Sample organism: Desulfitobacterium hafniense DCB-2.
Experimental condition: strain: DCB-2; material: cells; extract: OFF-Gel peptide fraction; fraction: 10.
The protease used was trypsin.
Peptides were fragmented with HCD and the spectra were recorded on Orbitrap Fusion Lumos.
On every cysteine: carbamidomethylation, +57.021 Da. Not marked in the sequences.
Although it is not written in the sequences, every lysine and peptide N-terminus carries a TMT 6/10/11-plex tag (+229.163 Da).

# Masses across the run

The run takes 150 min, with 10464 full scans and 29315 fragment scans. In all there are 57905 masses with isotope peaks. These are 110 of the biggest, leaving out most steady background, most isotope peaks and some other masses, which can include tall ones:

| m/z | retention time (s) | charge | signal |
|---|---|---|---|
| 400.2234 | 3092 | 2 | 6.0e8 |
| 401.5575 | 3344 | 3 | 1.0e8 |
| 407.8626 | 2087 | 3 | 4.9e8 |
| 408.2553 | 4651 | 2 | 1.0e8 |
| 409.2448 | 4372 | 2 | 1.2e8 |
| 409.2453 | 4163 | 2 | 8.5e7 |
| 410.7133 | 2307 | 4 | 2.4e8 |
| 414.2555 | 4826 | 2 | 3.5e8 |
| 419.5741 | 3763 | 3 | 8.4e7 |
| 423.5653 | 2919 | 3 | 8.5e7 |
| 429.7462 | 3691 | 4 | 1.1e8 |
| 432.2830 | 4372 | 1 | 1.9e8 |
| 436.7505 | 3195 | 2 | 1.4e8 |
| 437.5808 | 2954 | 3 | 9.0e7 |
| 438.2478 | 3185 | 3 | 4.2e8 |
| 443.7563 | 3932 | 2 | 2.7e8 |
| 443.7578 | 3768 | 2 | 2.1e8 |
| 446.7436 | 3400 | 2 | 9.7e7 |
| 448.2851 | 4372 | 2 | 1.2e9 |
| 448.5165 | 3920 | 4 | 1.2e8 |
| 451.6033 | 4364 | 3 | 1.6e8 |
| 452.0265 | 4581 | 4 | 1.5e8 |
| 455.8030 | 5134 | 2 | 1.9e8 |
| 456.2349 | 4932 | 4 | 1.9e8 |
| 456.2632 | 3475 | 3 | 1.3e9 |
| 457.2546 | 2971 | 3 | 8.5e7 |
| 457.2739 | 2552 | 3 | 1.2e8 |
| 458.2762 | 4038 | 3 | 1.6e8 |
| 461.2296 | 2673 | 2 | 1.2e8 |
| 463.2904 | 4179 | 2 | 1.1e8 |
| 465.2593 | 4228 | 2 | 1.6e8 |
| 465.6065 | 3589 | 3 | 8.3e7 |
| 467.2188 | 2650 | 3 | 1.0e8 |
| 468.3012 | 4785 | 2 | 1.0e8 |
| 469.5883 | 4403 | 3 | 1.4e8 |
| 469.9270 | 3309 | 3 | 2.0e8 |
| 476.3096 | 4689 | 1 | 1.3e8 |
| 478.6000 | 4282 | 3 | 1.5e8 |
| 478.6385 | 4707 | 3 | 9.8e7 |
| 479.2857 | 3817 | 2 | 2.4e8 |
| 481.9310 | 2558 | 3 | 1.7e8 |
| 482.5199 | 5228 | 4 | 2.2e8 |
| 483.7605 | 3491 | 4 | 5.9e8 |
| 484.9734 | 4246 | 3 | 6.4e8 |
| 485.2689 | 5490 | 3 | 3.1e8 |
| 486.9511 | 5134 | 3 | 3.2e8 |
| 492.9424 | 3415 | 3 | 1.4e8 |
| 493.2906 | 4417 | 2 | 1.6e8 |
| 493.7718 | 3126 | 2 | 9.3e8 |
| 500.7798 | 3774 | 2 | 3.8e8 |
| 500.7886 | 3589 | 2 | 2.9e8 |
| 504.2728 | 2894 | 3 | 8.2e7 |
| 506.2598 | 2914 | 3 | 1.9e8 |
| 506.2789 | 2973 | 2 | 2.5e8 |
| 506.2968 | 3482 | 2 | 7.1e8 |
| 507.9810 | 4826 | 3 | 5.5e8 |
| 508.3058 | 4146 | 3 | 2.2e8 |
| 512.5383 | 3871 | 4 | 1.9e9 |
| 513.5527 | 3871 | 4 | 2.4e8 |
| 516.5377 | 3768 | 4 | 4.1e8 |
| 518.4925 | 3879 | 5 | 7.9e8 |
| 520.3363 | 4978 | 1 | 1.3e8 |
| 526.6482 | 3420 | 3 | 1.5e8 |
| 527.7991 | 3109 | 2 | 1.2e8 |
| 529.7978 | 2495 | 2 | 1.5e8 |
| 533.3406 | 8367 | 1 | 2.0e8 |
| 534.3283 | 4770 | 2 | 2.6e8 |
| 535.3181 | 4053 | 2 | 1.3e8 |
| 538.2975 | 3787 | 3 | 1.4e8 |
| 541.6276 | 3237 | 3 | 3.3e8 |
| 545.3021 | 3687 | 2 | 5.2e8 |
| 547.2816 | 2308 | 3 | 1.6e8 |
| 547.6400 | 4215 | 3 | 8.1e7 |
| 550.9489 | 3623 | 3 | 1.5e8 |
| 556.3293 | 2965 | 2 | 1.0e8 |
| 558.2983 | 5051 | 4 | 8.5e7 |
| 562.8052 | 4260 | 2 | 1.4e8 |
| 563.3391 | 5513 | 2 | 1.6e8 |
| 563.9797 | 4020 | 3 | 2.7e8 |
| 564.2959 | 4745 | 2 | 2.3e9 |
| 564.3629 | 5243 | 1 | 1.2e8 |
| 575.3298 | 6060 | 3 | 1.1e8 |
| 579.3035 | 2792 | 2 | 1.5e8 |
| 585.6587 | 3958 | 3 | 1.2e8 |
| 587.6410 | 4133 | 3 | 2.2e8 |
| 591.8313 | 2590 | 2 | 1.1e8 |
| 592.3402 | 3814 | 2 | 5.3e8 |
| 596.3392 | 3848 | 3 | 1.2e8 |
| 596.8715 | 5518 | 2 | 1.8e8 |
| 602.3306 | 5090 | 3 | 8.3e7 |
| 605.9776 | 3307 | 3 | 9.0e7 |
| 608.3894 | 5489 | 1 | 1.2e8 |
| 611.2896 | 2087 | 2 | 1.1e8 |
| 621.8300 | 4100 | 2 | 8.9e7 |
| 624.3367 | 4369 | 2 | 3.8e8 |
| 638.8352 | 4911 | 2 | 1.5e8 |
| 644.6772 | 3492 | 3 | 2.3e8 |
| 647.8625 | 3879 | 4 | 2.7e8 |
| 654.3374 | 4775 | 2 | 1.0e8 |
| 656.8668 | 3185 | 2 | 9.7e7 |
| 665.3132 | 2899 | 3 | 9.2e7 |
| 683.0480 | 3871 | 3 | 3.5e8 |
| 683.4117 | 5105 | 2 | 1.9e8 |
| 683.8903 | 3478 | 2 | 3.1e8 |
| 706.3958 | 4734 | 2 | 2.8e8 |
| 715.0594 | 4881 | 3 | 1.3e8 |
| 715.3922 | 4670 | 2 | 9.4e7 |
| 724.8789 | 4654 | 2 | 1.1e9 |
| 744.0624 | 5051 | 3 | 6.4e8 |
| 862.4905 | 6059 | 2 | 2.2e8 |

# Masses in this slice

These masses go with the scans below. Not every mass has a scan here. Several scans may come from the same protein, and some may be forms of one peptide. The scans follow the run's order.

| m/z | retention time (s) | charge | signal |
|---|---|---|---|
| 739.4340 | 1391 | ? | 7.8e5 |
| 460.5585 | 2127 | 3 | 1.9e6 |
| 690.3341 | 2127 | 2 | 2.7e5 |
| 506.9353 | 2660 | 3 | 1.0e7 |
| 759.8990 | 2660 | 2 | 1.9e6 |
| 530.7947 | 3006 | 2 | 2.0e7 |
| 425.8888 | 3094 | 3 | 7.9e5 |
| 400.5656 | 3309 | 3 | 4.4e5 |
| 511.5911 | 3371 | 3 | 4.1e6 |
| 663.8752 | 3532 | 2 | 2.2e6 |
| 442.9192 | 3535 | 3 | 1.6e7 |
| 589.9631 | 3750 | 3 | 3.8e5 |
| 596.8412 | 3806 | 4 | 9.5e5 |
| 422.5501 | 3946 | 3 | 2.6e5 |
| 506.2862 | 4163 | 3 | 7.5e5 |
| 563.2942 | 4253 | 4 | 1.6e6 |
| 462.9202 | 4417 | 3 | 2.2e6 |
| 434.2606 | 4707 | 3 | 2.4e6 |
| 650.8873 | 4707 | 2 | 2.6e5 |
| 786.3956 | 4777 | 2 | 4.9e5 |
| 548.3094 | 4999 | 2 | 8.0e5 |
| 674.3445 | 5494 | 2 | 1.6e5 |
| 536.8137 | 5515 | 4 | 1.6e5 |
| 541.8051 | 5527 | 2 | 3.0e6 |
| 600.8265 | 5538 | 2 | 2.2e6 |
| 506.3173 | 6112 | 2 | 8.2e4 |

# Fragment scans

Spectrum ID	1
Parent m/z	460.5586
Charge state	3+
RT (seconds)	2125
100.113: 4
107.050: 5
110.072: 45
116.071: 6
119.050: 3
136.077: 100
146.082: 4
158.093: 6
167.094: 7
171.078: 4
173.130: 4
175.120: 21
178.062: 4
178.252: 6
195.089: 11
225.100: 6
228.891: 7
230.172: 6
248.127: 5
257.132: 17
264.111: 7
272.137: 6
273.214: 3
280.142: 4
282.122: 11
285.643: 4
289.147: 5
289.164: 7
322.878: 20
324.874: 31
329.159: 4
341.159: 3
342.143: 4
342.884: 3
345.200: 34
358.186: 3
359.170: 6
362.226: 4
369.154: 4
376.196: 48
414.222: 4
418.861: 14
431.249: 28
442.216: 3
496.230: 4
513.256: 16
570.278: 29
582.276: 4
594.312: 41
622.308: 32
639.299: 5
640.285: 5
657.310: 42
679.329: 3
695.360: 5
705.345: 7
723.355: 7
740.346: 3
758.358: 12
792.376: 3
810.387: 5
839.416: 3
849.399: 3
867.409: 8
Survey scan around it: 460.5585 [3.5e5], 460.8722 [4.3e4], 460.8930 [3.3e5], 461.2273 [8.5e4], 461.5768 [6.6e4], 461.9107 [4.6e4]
Annotation: y1+ (175.120), y2+ (289.164), y3+ (376.196), y4+ (513.256), y4++ (257.132), y5+ (570.278), y5++ (285.643), y6+ (657.310), y6++ (329.159), y7+ (758.358), b1+ (345.200), b3+ (622.308), b4+ (723.355), b5+ (810.387), b6+ (867.409), y1-NH3+ (158.093), y2-NH3+ (272.137), y3-H2O+ (358.186), y3-NH3+ (359.170), y4-NH3+ (496.230), y4-H2O++ (248.127), y6-H2O+ (639.299), y6-NH3+ (640.285), y7-H2O+ (740.346), b2-NH3+ (442.216), b4-H2O+ (705.345), b5-H2O+ (792.376), b6-H2O+ (849.399), a2+ (431.249), a3+ (594.312), a4+ (695.360), a6+ (839.416), GH-CO internal (167.094), GH internal (195.089), HS internal (225.100), SGH-H2O internal (264.111), SGH internal (282.122), SGHS internal (369.154), imm(H) (110.072), imm(Y) (136.077), intact tag (230.172)
Likeliest peptide: DNYTSGHSNR (confidence 0.99)
From: Metal dependent phosphohydrolase (Dhaf_0244, B8G0P3)

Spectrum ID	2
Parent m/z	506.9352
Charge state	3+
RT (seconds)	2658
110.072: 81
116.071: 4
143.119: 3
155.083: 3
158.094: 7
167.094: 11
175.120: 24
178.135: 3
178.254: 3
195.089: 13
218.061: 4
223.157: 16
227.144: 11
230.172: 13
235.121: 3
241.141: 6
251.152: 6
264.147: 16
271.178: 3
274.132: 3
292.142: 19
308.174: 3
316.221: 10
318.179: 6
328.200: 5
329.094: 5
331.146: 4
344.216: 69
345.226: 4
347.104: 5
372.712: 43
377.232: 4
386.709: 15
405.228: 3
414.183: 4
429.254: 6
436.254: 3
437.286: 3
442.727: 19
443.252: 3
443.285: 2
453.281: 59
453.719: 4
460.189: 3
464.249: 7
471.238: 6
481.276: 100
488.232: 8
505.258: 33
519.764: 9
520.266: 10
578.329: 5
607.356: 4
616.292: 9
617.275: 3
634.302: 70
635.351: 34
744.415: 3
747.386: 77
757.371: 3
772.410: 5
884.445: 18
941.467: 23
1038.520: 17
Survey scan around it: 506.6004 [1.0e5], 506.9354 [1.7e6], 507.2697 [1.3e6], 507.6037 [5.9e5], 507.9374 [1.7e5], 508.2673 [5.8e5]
Annotation: y1+ (175.120), y3+ (345.226), y4+ (505.258), y5+ (634.302), y6+ (747.386), y7+ (884.445), y7++ (442.727), y8+ (941.467), y8++ (471.238), y9+ (1038.520), y9++ (519.764), b1+ (344.216), b2+ (481.276), b2++ (241.141), b3+ (578.329), b4+ (635.351), b4++ (318.179), b5+ (772.410), b5++ (386.709), b6++ (443.252), y1-NH3+ (158.094), y2-NH3+ (271.178), y3-NH3+ (328.200), y4-NH3+ (488.232), y5-NH3+ (617.275), b2-NH3+ (464.249), a1+ (316.221), a2+ (453.281), a4+ (607.356), a5+ (744.415), PG internal (155.083), GH-CO internal (167.094), GH internal (195.089), CG internal (218.061), HI-CO internal (223.157), HP internal (235.121), HI internal (251.152), HPG internal (292.142), GHI internal (308.174), ECG-H2O internal (329.094), CGI internal (331.146), ECG internal (347.104), PGHI internal (405.228), IECG internal (460.189), imm(H) (110.072), intact tag (230.172), y9++ isotope (520.266)
Likeliest peptide: NHPGHIECGIR (confidence 0.99)
From: Carboxynorspermidine decarboxylase (Dhaf_1556, B8FP81)

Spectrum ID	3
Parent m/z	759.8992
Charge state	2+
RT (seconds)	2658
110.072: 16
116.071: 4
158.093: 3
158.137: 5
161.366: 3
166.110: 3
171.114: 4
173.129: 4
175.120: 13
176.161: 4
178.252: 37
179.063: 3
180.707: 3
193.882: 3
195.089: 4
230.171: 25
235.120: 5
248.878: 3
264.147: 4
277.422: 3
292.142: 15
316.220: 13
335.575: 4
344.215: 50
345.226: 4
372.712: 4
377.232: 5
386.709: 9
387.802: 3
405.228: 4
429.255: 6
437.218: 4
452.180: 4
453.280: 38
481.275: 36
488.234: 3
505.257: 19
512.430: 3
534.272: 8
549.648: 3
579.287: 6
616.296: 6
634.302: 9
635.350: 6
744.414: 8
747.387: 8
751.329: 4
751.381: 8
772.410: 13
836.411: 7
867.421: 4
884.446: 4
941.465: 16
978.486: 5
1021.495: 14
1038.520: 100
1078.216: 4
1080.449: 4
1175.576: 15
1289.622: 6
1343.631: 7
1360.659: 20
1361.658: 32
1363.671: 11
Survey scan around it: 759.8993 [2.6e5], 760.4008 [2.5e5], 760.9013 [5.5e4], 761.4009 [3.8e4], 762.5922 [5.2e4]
The same neutral mass as scan 2, in a different charge state and at about the same time. Recurring here: scan 2's y1+, y3+, y4+, y5+, y6+, y7+, y8+ and y9+.
Annotation: y1+ (175.120), y3+ (345.226), y4+ (505.257), y5+ (634.302), y6+ (747.387), y7+ (884.446), y8+ (941.465), y9+ (1038.520), y10+ (1175.576), b1+ (344.215), b2+ (481.275), b4+ (635.350), b5+ (772.410), b5++ (386.709), b9++ (616.296), y1-NH3+ (158.093), y4-NH3+ (488.234), y7-NH3+ (867.421), y9-NH3+ (1021.495), y10-H2O++ (579.287), a1+ (316.220), a2+ (453.280), a5+ (744.414), parent-NH3++ (751.381), GI internal (171.114), GH internal (195.089), HP internal (235.120), HPG internal (292.142), PGHI internal (405.228), GHIE internal (437.218), PGHIE internal (534.272), imm(H) (110.072), intact tag (230.171)
Likeliest peptide: NHPGHIECGIR (confidence 0.99)
From: Carboxynorspermidine decarboxylase (Dhaf_1556, B8FP81)

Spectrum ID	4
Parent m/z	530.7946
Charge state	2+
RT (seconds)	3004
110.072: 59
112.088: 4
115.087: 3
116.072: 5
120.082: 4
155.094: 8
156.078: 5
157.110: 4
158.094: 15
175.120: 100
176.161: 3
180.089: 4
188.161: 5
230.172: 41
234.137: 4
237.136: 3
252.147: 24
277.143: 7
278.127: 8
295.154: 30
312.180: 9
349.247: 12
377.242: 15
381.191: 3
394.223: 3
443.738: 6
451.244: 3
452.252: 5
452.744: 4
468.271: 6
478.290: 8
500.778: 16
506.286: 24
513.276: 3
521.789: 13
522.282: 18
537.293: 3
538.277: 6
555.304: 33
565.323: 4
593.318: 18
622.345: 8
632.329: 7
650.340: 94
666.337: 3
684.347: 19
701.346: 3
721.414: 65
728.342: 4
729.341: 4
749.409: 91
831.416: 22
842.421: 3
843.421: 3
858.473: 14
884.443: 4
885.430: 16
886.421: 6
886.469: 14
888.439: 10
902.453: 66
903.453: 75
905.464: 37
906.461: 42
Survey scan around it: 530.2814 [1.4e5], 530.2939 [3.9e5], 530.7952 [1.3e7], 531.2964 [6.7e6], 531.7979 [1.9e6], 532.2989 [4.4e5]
Annotation: y1+ (175.120), y2+ (312.180), y4+ (468.271), y5+ (555.304), y6+ (684.347), b1+ (377.242), b2+ (506.286), b3+ (593.318), b4+ (650.340), b5+ (749.409), b6+ (886.469), b6++ (443.738), y1-H2O+ (157.110), y1-NH3+ (158.094), y2-NH3+ (295.154), y3-NH3+ (394.223), y4-NH3+ (451.244), y5-H2O+ (537.293), y5-NH3+ (538.277), y6-H2O+ (666.337), b4-H2O+ (632.329), a1+ (349.247), a2+ (478.290), a3+ (565.323), a4+ (622.345), a5+ (721.414), a6+ (858.473), parent-H2O++ (521.789), parent-NH3++ (522.282), VH internal (237.136), SGVH internal (381.191), imm(H) (110.072), imm(R-NH3) (112.088), imm(F) (120.082), intact tag (230.172)
Likeliest peptide: FESGVHR (confidence 0.99)
From: Peptide chain release factor 1 (prfA, B8FZ76)

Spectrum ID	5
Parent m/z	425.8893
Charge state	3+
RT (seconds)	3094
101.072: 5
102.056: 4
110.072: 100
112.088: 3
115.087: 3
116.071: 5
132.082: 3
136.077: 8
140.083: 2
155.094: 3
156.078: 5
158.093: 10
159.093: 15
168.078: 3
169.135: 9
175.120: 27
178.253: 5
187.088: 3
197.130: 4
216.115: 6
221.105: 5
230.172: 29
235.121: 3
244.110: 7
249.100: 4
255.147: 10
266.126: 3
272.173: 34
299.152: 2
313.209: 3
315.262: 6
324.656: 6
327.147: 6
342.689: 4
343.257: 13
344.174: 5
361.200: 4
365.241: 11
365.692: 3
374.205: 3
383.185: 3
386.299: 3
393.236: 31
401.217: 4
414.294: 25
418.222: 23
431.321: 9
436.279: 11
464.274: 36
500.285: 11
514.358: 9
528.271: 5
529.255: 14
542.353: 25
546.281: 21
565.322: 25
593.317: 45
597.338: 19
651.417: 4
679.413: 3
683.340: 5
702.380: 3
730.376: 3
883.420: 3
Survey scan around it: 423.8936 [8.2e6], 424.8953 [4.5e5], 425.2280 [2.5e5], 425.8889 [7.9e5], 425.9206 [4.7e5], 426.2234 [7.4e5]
Annotation: y1+ (175.120), y2+ (361.200), y3+ (418.222), y4+ (546.281), y5+ (683.340), y7+ (883.420), b1+ (393.236), b2+ (464.274), b3+ (593.317), b4+ (730.376), b4++ (365.692), y1-NH3+ (158.093), y2-NH3+ (344.174), y4-H2O+ (528.271), y4-NH3+ (529.255), a1+ (365.241), a2+ (436.279), a3+ (565.322), a4+ (702.380), GW-CO internal (216.115), GW internal (244.110), HQ internal (266.126), imm(Q) (101.072), imm(E) (102.056), imm(H) (110.072), imm(R-NH3) (112.088), imm(Y) (136.077), imm(W) (159.093), intact tag (230.172)
Likeliest peptide: YAEHQGWR (confidence 0.99)
From: Peptide chain release factor 1 (prfA, B8FZ76)
Further peaks fit a co-eluting peptide: IAQHPVEPR [z=3] - y2+ (272.173), y3+ (401.217), b2+ (414.294), y4+ (500.285), b3+ (542.353), y5+ (597.338), b4+ (679.413)

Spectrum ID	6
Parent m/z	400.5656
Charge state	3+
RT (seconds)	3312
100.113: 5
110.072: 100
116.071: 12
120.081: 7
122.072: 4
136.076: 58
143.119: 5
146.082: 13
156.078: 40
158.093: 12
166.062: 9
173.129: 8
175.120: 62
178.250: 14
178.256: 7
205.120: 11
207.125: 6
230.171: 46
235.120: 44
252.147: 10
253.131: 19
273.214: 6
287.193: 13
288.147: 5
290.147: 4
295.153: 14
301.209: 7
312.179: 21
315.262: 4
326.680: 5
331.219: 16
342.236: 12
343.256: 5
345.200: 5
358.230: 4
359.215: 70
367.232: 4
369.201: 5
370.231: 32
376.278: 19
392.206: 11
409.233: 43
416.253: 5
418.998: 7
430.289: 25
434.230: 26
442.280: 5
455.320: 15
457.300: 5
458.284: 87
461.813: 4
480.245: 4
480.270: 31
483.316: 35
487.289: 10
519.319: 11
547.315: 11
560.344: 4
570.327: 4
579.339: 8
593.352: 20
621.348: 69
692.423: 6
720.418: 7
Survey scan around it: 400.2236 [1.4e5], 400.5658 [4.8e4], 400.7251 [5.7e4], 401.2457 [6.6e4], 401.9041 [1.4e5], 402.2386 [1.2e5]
Annotation: y1+ (175.120), y2+ (312.179), y3+ (409.233), y3++ (205.120), y4+ (480.270), y5+ (579.339), b1+ (359.215), b2+ (458.284), b3+ (621.348), b4+ (720.418), y1-NH3+ (158.093), y2-NH3+ (295.153), y3-NH3+ (392.206), a1+ (331.219), a2+ (430.289), a3+ (593.352), a4+ (692.423), PH-CO internal (207.125), PH internal (235.120), imm(H) (110.072), imm(Y) (136.076), intact tag (230.171)
Likeliest peptide: EVYVAPHR (confidence 0.99)
From: DNA polymerase III subunit alpha (Dhaf_2410, B8FTK4)

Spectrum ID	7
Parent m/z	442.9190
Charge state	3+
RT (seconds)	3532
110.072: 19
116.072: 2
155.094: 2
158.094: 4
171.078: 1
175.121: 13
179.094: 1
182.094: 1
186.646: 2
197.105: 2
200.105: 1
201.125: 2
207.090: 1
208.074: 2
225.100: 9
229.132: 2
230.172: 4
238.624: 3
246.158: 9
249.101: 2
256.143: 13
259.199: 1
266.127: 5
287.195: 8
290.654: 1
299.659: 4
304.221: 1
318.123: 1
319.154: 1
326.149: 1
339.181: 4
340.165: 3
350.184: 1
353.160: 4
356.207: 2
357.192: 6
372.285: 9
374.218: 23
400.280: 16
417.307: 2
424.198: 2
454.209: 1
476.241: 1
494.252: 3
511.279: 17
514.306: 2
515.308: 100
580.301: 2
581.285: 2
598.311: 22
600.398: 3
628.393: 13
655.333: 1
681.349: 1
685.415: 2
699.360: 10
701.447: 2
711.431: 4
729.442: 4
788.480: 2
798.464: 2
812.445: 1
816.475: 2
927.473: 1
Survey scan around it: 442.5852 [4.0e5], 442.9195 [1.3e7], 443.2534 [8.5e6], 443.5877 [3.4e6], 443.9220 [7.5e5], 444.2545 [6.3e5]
Annotation: y1+ (175.121), y2+ (246.158), y3+ (374.218), y4+ (511.279), y4++ (256.143), y5+ (598.311), y5++ (299.659), y6+ (699.360), y6++ (350.184), y7+ (812.445), y8+ (927.473), b1+ (287.195), b2+ (400.280), b3+ (515.308), b4+ (628.393), b5+ (729.442), b6+ (816.475), y1-NH3+ (158.094), y2-NH3+ (229.132), y3-H2O+ (356.207), y3-NH3+ (357.192), y4-NH3+ (494.252), y5-H2O+ (580.301), y5-NH3+ (581.285), y5-H2O++ (290.654), y6-H2O+ (681.349), b5-H2O+ (711.431), b6-H2O+ (798.464), a1+ (259.199), a2+ (372.285), a4+ (600.398), a5+ (701.447), a6+ (788.480), SH-CO internal (197.105), QA internal (200.105), SH-H2O internal (207.090), SH internal (225.100), HQ internal (266.127), TSH internal (326.149), SHQ internal (353.160), SHQA internal (424.198), TSHQ internal (454.209), imm(H) (110.072), intact tag (230.172)
Likeliest peptide: GIDLTSHQAR (confidence 0.99)
From: Protein tyrosine phosphatase (Dhaf_4829, B8FZ72)

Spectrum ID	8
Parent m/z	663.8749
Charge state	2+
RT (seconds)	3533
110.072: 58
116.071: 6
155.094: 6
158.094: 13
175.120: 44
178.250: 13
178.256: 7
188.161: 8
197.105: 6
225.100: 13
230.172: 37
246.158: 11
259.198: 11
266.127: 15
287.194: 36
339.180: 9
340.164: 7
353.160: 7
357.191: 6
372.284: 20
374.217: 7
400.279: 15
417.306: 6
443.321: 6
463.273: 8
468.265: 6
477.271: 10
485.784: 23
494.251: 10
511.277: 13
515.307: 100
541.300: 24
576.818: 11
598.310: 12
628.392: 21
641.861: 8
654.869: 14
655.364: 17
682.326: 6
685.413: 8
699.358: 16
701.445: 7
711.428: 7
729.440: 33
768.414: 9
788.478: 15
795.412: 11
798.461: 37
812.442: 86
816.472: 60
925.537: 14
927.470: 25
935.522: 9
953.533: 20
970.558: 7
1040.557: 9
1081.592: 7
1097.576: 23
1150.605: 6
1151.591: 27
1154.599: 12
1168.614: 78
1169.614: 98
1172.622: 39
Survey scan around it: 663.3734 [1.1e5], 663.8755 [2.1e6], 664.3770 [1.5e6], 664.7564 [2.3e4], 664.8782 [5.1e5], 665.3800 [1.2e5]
Same neutral mass as scan 7, in a different charge state and at about the same time. Recurring here: that scan's y1+, y2+, y3+, y4+, y5+, y6+, y7+ and y8+.
Annotation: y1+ (175.120), y2+ (246.158), y3+ (374.217), y4+ (511.277), y5+ (598.310), y6+ (699.358), y7+ (812.442), y8+ (927.470), y9+ (1040.557), b1+ (287.194), b2+ (400.279), b3+ (515.307), b4+ (628.392), b5+ (729.440), b6+ (816.472), b7+ (953.533), b7++ (477.271), b8+ (1081.592), b8++ (541.300), b9++ (576.818), y1-NH3+ (158.094), y3-NH3+ (357.191), y4-NH3+ (494.251), y6-NH3+ (682.326), y7-NH3+ (795.412), b5-H2O+ (711.428), b6-H2O+ (798.461), b7-H2O+ (935.522), b7-H2O++ (468.265), a1+ (259.198), a2+ (372.284), a5+ (701.445), a6+ (788.478), a7+ (925.537), parent-H2O++ (654.869), parent-NH3++ (655.364), SH-CO internal (197.105), SH internal (225.100), HQ internal (266.127), SHQ internal (353.160), imm(H) (110.072), intact tag (230.172)
Likeliest peptide: GIDLTSHQAR (confidence 0.99)
From: Protein tyrosine phosphatase (Dhaf_4829, B8FZ72)

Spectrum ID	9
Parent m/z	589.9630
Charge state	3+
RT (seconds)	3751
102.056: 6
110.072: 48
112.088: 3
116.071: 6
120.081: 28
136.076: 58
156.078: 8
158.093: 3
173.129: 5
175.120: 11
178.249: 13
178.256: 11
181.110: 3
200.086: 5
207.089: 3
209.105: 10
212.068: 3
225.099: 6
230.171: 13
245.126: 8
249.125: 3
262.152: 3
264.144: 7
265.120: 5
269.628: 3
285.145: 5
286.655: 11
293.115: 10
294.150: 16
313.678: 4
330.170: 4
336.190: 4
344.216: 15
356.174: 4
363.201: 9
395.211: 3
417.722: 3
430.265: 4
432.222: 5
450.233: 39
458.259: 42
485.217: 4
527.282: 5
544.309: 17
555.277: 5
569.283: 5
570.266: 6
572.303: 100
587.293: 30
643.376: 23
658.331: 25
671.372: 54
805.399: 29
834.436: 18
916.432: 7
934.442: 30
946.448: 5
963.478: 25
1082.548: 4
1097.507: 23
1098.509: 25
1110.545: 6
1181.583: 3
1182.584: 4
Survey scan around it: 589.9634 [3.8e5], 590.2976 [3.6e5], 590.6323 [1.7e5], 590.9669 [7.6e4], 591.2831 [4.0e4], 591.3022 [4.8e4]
Annotation: y1+ (175.120), y2+ (262.152), y3+ (363.201), y4+ (450.233), y5+ (587.293), y5++ (294.150), y6+ (658.331), y7+ (805.399), y8+ (934.442), y9+ (1097.507), b1+ (344.216), b2+ (458.259), b3+ (572.303), b4+ (671.372), b5+ (834.436), b6+ (963.478), b7+ (1110.545), b8+ (1181.583), y1-NH3+ (158.093), y2-NH3+ (245.126), y4-H2O+ (432.222), y5-H2O+ (569.283), y5-NH3+ (570.266), y5-H2O++ (285.145), y8-H2O+ (916.432), b3-NH3+ (555.277), b6-NH3+ (946.448), a2+ (430.265), a3+ (544.309), a4+ (643.376), a7+ (1082.548), AH-CO internal (181.110), HS-H2O internal (207.089), AH internal (209.105), HS internal (225.099), YE-CO internal (265.120), YE internal (293.115), FAH internal (356.174), EFAH internal (485.217), imm(E) (102.056), imm(H) (110.072), imm(R-NH3) (112.088), imm(F) (120.081), imm(Y) (136.076), intact tag (230.171), y9+ isotope (1098.509), b8+ isotope (1182.584)
Likeliest peptide: NNNVYEFAHSTSR (confidence 0.99)
From: FMN-binding domain protein (Dhaf_0025, B8FXY9)

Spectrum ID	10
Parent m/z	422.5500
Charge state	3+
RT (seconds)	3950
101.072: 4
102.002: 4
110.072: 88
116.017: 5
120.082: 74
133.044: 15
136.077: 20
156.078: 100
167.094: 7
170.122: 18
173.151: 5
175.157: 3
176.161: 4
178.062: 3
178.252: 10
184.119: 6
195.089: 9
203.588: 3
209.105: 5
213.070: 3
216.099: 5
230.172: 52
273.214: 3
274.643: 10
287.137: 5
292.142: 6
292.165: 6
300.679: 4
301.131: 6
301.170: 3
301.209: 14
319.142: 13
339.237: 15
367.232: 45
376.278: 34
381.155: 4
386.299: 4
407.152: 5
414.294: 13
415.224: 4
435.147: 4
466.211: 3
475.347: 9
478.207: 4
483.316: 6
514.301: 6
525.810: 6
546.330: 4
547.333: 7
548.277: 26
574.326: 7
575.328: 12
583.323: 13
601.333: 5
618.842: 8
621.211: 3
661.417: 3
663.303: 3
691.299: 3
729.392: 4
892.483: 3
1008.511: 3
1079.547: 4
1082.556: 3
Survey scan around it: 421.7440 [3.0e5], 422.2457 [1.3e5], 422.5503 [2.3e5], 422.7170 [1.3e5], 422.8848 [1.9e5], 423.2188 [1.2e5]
Annotation: y1+ (156.078), y2+ (319.142), y3+ (466.211), b1+ (367.232), b1++ (184.119), b2+ (514.301), b3+ (601.333), b3++ (301.170), b4+ (729.392), y2-H2O+ (301.131), b3-H2O+ (583.323), b3-H2O++ (292.165), a1+ (339.237), SQ internal (216.099), SQA internal (287.137), imm(Q) (101.072), imm(H) (110.072), imm(F) (120.082), imm(Y) (136.077), intact tag (230.172)
Likeliest peptide: HFSQAFYH (confidence 0.99)
From: Sigma54 specific transcriptional regulator, Fis family (Dhaf_1361, B8G299)

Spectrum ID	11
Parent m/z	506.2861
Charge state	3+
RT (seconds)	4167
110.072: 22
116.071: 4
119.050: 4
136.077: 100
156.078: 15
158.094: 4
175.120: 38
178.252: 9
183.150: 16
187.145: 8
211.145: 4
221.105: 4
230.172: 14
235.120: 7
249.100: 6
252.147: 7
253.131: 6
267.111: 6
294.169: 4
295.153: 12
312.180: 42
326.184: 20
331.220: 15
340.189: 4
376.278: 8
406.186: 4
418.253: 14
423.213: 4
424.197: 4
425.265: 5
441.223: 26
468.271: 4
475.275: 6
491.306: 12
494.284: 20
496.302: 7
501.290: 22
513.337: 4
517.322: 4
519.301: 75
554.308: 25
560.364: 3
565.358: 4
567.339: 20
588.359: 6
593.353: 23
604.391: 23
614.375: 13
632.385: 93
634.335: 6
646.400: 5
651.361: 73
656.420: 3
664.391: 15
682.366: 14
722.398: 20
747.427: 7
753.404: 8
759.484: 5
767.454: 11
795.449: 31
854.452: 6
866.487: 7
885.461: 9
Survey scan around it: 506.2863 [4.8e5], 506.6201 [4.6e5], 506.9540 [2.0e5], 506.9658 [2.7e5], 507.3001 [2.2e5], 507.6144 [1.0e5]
Annotation: y1+ (175.120), y2+ (312.180), y3+ (441.223), y4+ (554.308), y5+ (651.361), y5++ (326.184), y6+ (722.398), y7+ (885.461), b1+ (331.220), b2+ (418.253), b3+ (519.301), b4+ (632.385), b5+ (795.449), b6+ (866.487), y1-NH3+ (158.094), y2-H2O+ (294.169), y2-NH3+ (295.153), y3-H2O+ (423.213), y3-NH3+ (424.197), y5-NH3+ (634.335), b3-H2O+ (501.290), b4-H2O+ (614.375), a3+ (491.306), a4+ (604.391), a5+ (767.454), PI-CO internal (183.150), PI internal (211.145), EH-H2O internal (249.100), EH internal (267.111), PIE internal (340.189), imm(H) (110.072), imm(Y) (136.077), intact tag (230.172)
Likeliest peptide: TSTLYAPIEHR (confidence 0.99)
From: Sigma54 specific transcriptional regulator, Fis family (Dhaf_1361, B8G299)

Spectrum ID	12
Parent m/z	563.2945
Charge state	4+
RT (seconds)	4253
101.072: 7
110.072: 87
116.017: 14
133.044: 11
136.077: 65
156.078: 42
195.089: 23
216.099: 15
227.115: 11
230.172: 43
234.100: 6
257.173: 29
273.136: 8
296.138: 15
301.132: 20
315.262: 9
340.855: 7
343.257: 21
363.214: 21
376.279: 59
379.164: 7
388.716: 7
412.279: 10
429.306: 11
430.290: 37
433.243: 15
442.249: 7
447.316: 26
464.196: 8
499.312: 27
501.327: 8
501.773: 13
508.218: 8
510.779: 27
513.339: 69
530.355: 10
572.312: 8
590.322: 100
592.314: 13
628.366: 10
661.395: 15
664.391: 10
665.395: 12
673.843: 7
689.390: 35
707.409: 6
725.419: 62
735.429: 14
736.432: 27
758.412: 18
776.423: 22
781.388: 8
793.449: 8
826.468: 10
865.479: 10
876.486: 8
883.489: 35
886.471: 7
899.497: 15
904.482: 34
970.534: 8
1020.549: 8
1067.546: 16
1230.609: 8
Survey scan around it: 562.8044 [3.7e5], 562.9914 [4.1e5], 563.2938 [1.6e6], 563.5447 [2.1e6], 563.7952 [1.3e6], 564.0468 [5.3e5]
Annotation: y1+ (376.279), y2+ (513.339), y2++ (257.173), y3+ (628.366), y4+ (725.419), y4++ (363.214), y5+ (826.468), y6+ (883.489), y6++ (442.249), y7+ (1020.549), y7++ (510.779), y7+++ (340.855), y8++ (592.314), y9++ (673.843), y11++ (781.388), b1+ (343.257), b2+ (430.290), b3+ (590.322), b4+ (689.390), b5+ (776.423), b6+ (904.482), b7+ (1067.546), b8+ (1230.609), y4-H2O+ (707.409), y6-H2O+ (865.479), y6-H2O++ (433.243), y7-H2O++ (501.773), b2-H2O+ (412.279), b3-H2O+ (572.312), b5-H2O+ (758.412), b6-H2O+ (886.471), a1+ (315.262), a4+ (661.395), a6+ (876.486), HG internal (195.089), SQ internal (216.099), YH-CO internal (273.136), HGT internal (296.138), YH internal (301.132), SQY internal (379.164), YYH internal (464.196), imm(Q) (101.072), imm(H) (110.072), imm(C(cam)) (133.044), imm(Y) (136.077), intact tag (230.172)
Likeliest peptide: ISCVSQYYHGTPDHK (confidence 0.99)
From: Transcriptional regulator, GntR family with aminotransferase domain (Dhaf_1076, B8FZR2)

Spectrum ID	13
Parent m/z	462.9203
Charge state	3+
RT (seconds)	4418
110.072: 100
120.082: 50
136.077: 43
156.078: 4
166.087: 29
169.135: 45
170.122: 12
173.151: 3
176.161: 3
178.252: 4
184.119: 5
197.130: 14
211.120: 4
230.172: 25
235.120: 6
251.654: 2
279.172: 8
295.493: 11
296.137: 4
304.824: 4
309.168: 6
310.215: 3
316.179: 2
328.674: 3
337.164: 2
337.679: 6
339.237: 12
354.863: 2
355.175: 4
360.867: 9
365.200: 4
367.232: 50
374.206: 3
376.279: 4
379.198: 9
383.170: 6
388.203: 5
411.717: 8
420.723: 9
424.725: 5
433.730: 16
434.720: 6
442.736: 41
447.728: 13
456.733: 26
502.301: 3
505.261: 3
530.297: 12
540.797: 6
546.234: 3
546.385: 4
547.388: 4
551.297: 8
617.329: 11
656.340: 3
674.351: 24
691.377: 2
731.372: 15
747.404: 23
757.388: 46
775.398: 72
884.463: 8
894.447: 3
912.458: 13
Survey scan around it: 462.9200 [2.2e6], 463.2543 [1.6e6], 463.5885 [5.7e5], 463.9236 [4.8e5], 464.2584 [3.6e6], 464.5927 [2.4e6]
Annotation: y1+ (166.087), y2+ (279.172), b1+ (367.232), b1++ (184.119), b2+ (530.297), b3+ (617.329), b3++ (309.168), b4+ (674.351), b4++ (337.679), b5+ (775.398), b5++ (388.203), b6+ (912.458), b6++ (456.733), b7++ (505.261), b4-H2O+ (656.340), b4-H2O++ (328.674), b5-H2O+ (757.388), b5-H2O++ (379.198), b6-H2O+ (894.447), b6-H2O++ (447.728), a1+ (339.237), a2+ (502.301), a5+ (747.404), a6+ (884.463), PV-CO internal (169.135), PV internal (197.130), HP internal (235.120), GTH internal (296.137), PVL internal (310.215), SGTH internal (383.170), imm(H) (110.072), imm(F) (120.082), imm(Y) (136.077), intact tag (230.172)
Likeliest peptide: HYSGTHPVLF (confidence 0.99)
From: DNA polymerase III subunit alpha (Dhaf_2410, B8FTK4)

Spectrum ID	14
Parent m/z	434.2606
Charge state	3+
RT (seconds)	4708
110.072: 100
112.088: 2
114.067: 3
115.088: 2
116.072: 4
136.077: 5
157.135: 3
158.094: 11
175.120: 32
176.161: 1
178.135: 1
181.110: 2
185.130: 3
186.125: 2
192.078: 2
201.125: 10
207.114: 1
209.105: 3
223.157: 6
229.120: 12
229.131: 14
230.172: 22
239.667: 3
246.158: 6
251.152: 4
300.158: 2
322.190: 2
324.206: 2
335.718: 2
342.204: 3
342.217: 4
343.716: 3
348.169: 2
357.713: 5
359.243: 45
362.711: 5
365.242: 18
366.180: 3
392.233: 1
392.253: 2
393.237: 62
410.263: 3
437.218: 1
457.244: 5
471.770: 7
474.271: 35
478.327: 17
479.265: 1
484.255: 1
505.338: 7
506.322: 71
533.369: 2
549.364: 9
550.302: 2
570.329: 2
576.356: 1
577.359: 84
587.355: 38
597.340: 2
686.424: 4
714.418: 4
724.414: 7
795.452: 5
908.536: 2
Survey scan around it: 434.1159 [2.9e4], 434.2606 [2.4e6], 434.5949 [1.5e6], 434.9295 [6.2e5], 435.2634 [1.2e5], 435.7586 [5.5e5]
Annotation: y1+ (175.120), y2+ (246.158), y3+ (359.243), y4+ (474.271), y5+ (587.355), y6+ (724.414), y6++ (362.711), y7+ (795.452), y8+ (908.536), b1+ (393.237), b2+ (506.322), b3+ (577.359), b4+ (714.418), b4++ (357.713), b6++ (471.770), y1-NH3+ (158.094), y2-NH3+ (229.131), y3-NH3+ (342.217), y4-NH3+ (457.244), y5-NH3+ (570.329), a1+ (365.242), a2+ (478.327), a3+ (549.364), a4+ (686.424), IA-CO internal (157.135), AH-CO internal (181.110), IA internal (185.130), LD-CO internal (201.125), AH internal (209.105), HL-CO internal (223.157), LD internal (229.120), HL internal (251.152), DLA internal (300.158), IAH internal (322.190), LDL internal (342.204), HLD internal (366.180), AHLD internal (437.218), HLDL internal (479.265), imm(H) (110.072), imm(R-NH3) (112.088), imm(Y) (136.077), intact tag (230.172)
Likeliest peptide: YIAHLDLAR (confidence 0.99)
From: Radical sam protein, putative (Dhaf_4340, B8FUS5)

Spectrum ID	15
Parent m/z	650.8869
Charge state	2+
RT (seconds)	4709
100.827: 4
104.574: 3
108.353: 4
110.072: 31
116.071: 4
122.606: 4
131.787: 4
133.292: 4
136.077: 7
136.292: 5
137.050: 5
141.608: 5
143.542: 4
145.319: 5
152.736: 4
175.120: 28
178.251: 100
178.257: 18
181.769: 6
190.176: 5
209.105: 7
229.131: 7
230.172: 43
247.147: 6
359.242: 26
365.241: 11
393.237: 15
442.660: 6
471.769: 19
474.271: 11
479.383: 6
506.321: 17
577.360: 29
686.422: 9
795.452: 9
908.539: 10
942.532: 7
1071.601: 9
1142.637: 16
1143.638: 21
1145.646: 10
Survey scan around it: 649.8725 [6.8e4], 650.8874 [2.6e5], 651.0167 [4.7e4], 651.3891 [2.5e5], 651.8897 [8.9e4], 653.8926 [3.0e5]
Same neutral mass as scan 14, at another charge and at about the same time. The peaks in common include that scan's b2+, b3+, b6++, y1+, y3+, y4+, y7+ and y8+.
Annotation: y1+ (175.120), y3+ (359.242), y4+ (474.271), y7+ (795.452), y8+ (908.539), b1+ (393.237), b2+ (506.321), b3+ (577.360), b6+ (942.532), b6++ (471.769), y2-NH3+ (229.131), a1+ (365.241), AH internal (209.105), imm(H) (110.072), imm(Y) (136.077), intact tag (230.172)
Likeliest peptide: YIAHLDLAR (confidence 0.99)
From: Radical sam protein, putative (Dhaf_4340, B8FUS5)

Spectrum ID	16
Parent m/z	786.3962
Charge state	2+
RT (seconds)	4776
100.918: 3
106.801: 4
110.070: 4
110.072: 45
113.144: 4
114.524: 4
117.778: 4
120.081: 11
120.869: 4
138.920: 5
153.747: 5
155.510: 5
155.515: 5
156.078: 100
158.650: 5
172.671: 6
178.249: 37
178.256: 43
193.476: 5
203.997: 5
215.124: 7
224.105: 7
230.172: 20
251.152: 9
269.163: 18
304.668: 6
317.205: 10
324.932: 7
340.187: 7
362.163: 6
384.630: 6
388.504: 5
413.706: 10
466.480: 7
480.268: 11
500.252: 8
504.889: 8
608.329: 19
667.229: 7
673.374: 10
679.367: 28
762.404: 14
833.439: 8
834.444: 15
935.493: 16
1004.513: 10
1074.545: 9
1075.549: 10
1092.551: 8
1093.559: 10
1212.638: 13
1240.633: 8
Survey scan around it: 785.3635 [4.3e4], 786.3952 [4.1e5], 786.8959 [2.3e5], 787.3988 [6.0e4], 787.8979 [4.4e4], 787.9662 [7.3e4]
Annotation: y1+ (156.078), y2+ (269.163), b1+ (317.205), b2+ (480.268), b3+ (608.329), b4+ (679.367), y2-H2O+ (251.152), b5-CH4SO+ (762.404), b6-CH4SO+ (833.439), imm(H) (110.072), imm(F) (120.081), intact tag (230.172)
Likeliest peptide: SYQAM[+15.9949]ATSAFLH (confidence 0.99)
From: Sigma54 specific transcriptional regulator, Fis family (Dhaf_1361, B8G299)

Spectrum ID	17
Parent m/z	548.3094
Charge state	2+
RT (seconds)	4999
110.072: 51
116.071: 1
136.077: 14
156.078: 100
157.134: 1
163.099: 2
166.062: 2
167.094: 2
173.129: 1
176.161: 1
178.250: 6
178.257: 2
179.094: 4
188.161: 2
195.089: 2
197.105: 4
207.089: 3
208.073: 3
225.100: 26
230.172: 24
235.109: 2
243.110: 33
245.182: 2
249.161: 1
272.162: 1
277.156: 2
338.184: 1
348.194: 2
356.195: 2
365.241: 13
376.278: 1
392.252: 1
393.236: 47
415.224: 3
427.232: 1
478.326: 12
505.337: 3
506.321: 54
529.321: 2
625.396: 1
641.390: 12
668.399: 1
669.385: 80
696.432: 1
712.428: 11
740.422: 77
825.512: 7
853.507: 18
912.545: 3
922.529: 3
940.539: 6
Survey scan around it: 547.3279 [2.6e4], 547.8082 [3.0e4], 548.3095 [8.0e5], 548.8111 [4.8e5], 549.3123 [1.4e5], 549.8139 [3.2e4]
Annotation: y1+ (156.078), y2+ (243.110), y3+ (356.195), y4+ (427.232), b1+ (393.236), b2+ (506.321), b3+ (669.385), b4+ (740.422), b5+ (853.507), b6+ (940.539), y2-H2O+ (225.100), y3-H2O+ (338.184), b6-H2O+ (922.529), a1+ (365.241), a2+ (478.326), a3+ (641.390), a4+ (712.428), a5+ (825.512), a6+ (912.545), YA internal (235.109), IY-CO internal (249.161), ALS internal (272.162), IY internal (277.156), IYA internal (348.194), imm(H) (110.072), imm(Y) (136.077), intact tag (230.172)
Likeliest peptide: YIYALSH (confidence 0.99)
From: Smf/DprA SLOG domain-containing protein (Dhaf_0674, B8FVV3)

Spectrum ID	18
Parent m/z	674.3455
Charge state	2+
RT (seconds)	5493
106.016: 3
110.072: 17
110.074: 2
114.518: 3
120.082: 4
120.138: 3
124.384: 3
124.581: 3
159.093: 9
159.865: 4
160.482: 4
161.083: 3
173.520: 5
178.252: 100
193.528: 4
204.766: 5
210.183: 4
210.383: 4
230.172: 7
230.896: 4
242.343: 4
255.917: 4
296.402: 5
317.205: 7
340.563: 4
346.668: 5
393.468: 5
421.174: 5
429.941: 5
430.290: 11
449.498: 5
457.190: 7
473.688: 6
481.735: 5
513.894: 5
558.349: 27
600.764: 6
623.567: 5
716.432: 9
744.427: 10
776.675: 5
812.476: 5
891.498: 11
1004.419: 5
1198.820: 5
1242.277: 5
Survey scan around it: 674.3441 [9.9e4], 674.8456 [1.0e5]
Annotation: y4+ (457.190), b1+ (317.205), b2+ (430.290), b3+ (558.349), b4+ (744.427), b5+ (891.498), a4+ (716.432), imm(H) (110.072), imm(F) (120.082), imm(W) (159.093), intact tag (230.172)
Likeliest peptide: SIQWFP[+15.9949]GHM (confidence 0.90); or SIQWFPGH[+15.9949]M (confidence 0.05)
From: Ribosome biogenesis GTPase A (Dhaf_3753, B8FRK9)

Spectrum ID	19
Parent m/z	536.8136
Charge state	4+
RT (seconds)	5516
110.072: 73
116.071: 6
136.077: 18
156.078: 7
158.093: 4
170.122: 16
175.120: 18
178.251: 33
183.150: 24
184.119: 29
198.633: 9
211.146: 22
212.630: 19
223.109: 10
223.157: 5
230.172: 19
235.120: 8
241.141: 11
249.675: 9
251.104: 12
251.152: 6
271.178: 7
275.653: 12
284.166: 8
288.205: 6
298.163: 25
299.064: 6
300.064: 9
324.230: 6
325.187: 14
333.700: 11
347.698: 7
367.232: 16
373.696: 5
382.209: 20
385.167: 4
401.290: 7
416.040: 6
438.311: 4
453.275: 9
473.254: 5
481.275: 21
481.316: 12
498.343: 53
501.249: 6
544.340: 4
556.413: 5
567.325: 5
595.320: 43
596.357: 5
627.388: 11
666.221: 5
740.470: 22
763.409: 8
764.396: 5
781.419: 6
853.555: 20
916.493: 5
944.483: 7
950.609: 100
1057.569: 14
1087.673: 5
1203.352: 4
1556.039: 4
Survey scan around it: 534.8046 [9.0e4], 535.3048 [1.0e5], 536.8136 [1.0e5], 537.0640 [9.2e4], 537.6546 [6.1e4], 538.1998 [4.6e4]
Annotation: y1+ (175.120), y2+ (288.205), y3+ (401.290), y4+ (498.343), y4++ (249.675), y5+ (627.388), y6+ (740.470), y7+ (853.555), y8+ (950.609), y9+ (1087.673), y9++ (544.340), b1+ (367.232), b1++ (184.119), b2++ (212.630), b3+ (481.275), b3++ (241.141), b4+ (595.320), b4++ (298.163), b5++ (347.698), b6+ (781.419), b7+ (944.483), b8+ (1057.569), y1-NH3+ (158.093), y2-NH3+ (271.178), y4-NH3+ (481.316), b6-H2O+ (763.409), b6-NH3+ (764.396), b6-H2O++ (382.209), a4+ (567.325), a7+ (916.493), PL-CO internal (183.150), PL internal (211.146), SY-CO internal (223.109), LH-CO internal (223.157), HP internal (235.120), SY internal (251.104), LH internal (251.152), PLL internal (324.230), PLLE internal (453.275), SYLH internal (501.249), imm(H) (110.072), imm(Y) (136.077), intact tag (230.172)
Likeliest peptide: HGGNVSYLHPLLEPILR (confidence 0.99)
From: DNA polymerase III subunit alpha (Dhaf_2410, B8FTK4)

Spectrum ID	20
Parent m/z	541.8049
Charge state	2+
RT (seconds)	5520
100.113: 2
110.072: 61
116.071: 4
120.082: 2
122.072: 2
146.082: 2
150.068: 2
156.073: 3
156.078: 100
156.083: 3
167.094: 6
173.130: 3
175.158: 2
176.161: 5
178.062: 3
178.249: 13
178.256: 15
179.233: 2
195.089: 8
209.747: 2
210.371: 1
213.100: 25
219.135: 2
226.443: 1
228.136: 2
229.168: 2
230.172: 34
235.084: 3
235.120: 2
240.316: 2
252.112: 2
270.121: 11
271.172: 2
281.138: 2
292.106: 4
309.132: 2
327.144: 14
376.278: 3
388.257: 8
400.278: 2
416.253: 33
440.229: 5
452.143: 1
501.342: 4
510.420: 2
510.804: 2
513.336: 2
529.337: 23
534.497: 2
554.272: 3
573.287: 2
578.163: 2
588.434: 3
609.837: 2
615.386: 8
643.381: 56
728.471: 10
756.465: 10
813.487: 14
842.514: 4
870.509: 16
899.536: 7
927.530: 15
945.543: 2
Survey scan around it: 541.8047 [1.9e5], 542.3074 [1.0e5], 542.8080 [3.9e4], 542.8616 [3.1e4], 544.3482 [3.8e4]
Annotation: y1+ (156.078), y2+ (213.100), y3+ (270.121), y4+ (327.144), y5+ (440.229), y6+ (554.272), b1+ (416.253), b2+ (529.337), b3+ (643.381), b4+ (756.465), b5+ (813.487), b6+ (870.509), b7+ (927.530), y2-H2O+ (195.089), y3-H2O+ (252.112), y4-H2O+ (309.132), a1+ (388.257), a2+ (501.342), a3+ (615.386), a4+ (728.471), a6+ (842.514), a7+ (899.536), LN internal (228.136), imm(H) (110.072), intact tag (230.172)
Likeliest peptide: WLNLGGGH (confidence 0.99)
From: Carboxynorspermidine decarboxylase (Dhaf_1556, B8FP81)

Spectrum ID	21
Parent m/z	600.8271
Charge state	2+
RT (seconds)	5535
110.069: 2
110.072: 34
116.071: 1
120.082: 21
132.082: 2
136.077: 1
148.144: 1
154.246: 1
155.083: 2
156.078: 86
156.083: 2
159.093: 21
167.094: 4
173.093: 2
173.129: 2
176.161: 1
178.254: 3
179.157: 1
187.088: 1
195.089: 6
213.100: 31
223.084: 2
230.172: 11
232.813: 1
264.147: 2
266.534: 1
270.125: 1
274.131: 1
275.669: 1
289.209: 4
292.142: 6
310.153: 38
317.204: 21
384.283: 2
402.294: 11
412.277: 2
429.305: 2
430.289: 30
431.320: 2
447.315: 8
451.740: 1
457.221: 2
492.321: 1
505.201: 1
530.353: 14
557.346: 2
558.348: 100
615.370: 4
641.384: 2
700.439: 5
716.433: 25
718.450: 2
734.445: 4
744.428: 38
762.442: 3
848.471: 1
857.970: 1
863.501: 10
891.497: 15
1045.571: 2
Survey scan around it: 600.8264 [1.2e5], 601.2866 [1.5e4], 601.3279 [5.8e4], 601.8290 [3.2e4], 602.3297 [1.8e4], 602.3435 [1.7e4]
Relative to scan 18, this peptide measures about 147.04 Da lighter. Recurring here: that scan's b1+, b2+, b3+, b4+ and b5+. Moved by the same mass: that scan's y4+ to 310.153 (y3+ here).
Annotation: y1+ (156.078), y2+ (213.100), y3+ (310.153), y4+ (457.221), b1+ (317.204), b2+ (430.289), b3+ (558.348), b4+ (744.428), b5+ (891.497), b7+ (1045.571), y2-H2O+ (195.089), y3-H2O+ (292.142), b2-H2O+ (412.277), a1+ (289.209), a2+ (402.294), a3+ (530.353), a4+ (716.433), a5+ (863.501), PG internal (155.083), imm(H) (110.072), imm(F) (120.082), imm(W) (159.093), intact tag (230.172)
Likeliest peptide: SIQWFPGH (confidence 0.99)
From: Ribosome biogenesis GTPase A (Dhaf_3753, B8FRK9)

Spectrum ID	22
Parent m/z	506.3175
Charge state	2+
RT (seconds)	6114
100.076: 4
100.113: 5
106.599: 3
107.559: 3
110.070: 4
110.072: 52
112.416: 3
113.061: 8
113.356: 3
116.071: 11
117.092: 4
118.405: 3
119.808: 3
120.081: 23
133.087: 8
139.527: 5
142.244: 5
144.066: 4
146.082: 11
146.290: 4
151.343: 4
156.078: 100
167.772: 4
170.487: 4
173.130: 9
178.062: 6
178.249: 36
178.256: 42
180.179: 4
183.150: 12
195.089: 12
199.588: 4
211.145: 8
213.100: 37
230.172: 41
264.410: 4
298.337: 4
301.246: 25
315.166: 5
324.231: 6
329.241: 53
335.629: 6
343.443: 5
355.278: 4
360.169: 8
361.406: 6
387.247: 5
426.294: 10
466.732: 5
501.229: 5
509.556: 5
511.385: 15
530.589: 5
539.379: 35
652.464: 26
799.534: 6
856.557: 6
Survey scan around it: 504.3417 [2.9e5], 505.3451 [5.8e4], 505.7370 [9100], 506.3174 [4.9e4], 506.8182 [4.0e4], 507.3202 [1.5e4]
Annotation: y1+ (156.078), y2+ (213.100), y3+ (360.169), b1+ (329.241), b2+ (426.294), b3+ (539.379), b4+ (652.464), b5+ (799.534), b6+ (856.557), y2-H2O+ (195.089), a1+ (301.246), a3+ (511.385), PI-CO internal (183.150), PI internal (211.145), PIL internal (324.231), imm(H) (110.072), imm(F) (120.081), intact tag (230.172)
Likeliest peptide: VPILFGH (confidence 0.98)
From: Sigma54 specific transcriptional regulator, Fis family (Dhaf_1361, B8G299)

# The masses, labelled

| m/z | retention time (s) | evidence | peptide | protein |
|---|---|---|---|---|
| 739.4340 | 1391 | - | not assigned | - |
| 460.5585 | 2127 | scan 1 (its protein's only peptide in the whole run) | DNYTSGHSNR | Metal dependent phosphohydrolase (B8G0P3) (rests on one peptide) |
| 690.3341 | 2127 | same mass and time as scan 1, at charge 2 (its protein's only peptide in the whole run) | DNYTSGHSNR | Metal dependent phosphohydrolase (B8G0P3) (rests on one peptide) |
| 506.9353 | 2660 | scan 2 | NHPGHIECGIR | Carboxynorspermidine decarboxylase (B8FP81) |
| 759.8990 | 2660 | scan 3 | NHPGHIECGIR | Carboxynorspermidine decarboxylase (B8FP81) |
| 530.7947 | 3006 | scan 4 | FESGVHR | prfA |
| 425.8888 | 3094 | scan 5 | YAEHQGWR | prfA |
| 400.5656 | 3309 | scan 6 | EVYVAPHR | DNA polymerase III subunit alpha (B8FTK4) |
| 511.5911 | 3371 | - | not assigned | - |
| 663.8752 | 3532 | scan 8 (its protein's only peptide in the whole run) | GIDLTSHQAR | Protein tyrosine phosphatase (B8FZ72) (rests on one peptide) |
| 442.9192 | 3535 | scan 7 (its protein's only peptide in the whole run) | GIDLTSHQAR | Protein tyrosine phosphatase (B8FZ72) (rests on one peptide) |
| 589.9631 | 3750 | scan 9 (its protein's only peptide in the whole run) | NNNVYEFAHSTSR | FMN-binding domain protein (B8FXY9) (rests on one peptide) |
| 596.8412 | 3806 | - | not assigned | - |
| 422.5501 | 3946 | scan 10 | HFSQAFYH | Sigma54 specific transcriptional regulator, Fis family (B8G299) |
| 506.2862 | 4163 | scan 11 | TSTLYAPIEHR | Sigma54 specific transcriptional regulator, Fis family (B8G299) |
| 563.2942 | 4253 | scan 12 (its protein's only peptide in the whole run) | ISCVSQYYHGTPDHK | Transcriptional regulator, GntR family with aminotransferase domain (B8FZR2) (rests on one peptide) |
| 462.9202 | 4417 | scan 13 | HYSGTHPVLF | DNA polymerase III subunit alpha (B8FTK4) |
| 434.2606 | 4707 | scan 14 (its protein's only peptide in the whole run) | YIAHLDLAR | Radical sam protein, putative (B8FUS5) (rests on one peptide) |
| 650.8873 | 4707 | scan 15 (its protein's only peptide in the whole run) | YIAHLDLAR | Radical sam protein, putative (B8FUS5) (rests on one peptide) |
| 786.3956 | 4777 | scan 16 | SYQAM[+15.9949]ATSAFLH | Sigma54 specific transcriptional regulator, Fis family (B8G299) |
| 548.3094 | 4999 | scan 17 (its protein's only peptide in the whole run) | YIYALSH | Smf/DprA SLOG domain-containing protein (B8FVV3) (rests on one peptide) |
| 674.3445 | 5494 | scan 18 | SIQWFP[+15.9949]GHM (site uncertain) | Ribosome biogenesis GTPase A (B8FRK9) |
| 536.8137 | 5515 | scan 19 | HGGNVSYLHPLLEPILR | DNA polymerase III subunit alpha (B8FTK4) |
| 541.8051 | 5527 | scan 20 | WLNLGGGH | Carboxynorspermidine decarboxylase (B8FP81) |
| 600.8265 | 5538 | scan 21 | SIQWFPGH | Ribosome biogenesis GTPase A (B8FRK9) |
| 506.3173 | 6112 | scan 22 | VPILFGH | Sigma54 specific transcriptional regulator, Fis family (B8G299) |

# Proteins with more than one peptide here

- Scans 2, 3 and 20: 2 peptides of Carboxynorspermidine decarboxylase (Dhaf_1556, B8FP81). These scans cover residues 117-127 and 200-207 of its 376 residues.
- Scans 4 and 5: 2 peptides of Peptide chain release factor 1 (prfA, B8FZ76). These scans cover residues 137-144 and 176-182 of its 355 residues.
- Scans 6, 13 and 19: 3 peptides of DNA polymerase III subunit alpha (Dhaf_2410, B8FTK4). These scans cover residues 66-73, 645-661 and 1138-1147 of its 1190 residues.
- Scans 10, 11, 16 and 22: 4 peptides of Sigma54 specific transcriptional regulator, Fis family (Dhaf_1361, B8G299). These scans cover residues 204-210, 240-247, 255-266 and 363-373 of its 744 residues.
- Scans 18 and 21: 2 peptides of Ribosome biogenesis GTPase A (Dhaf_3753, B8FRK9). These scans cover residues 2-10 of its 276 residues.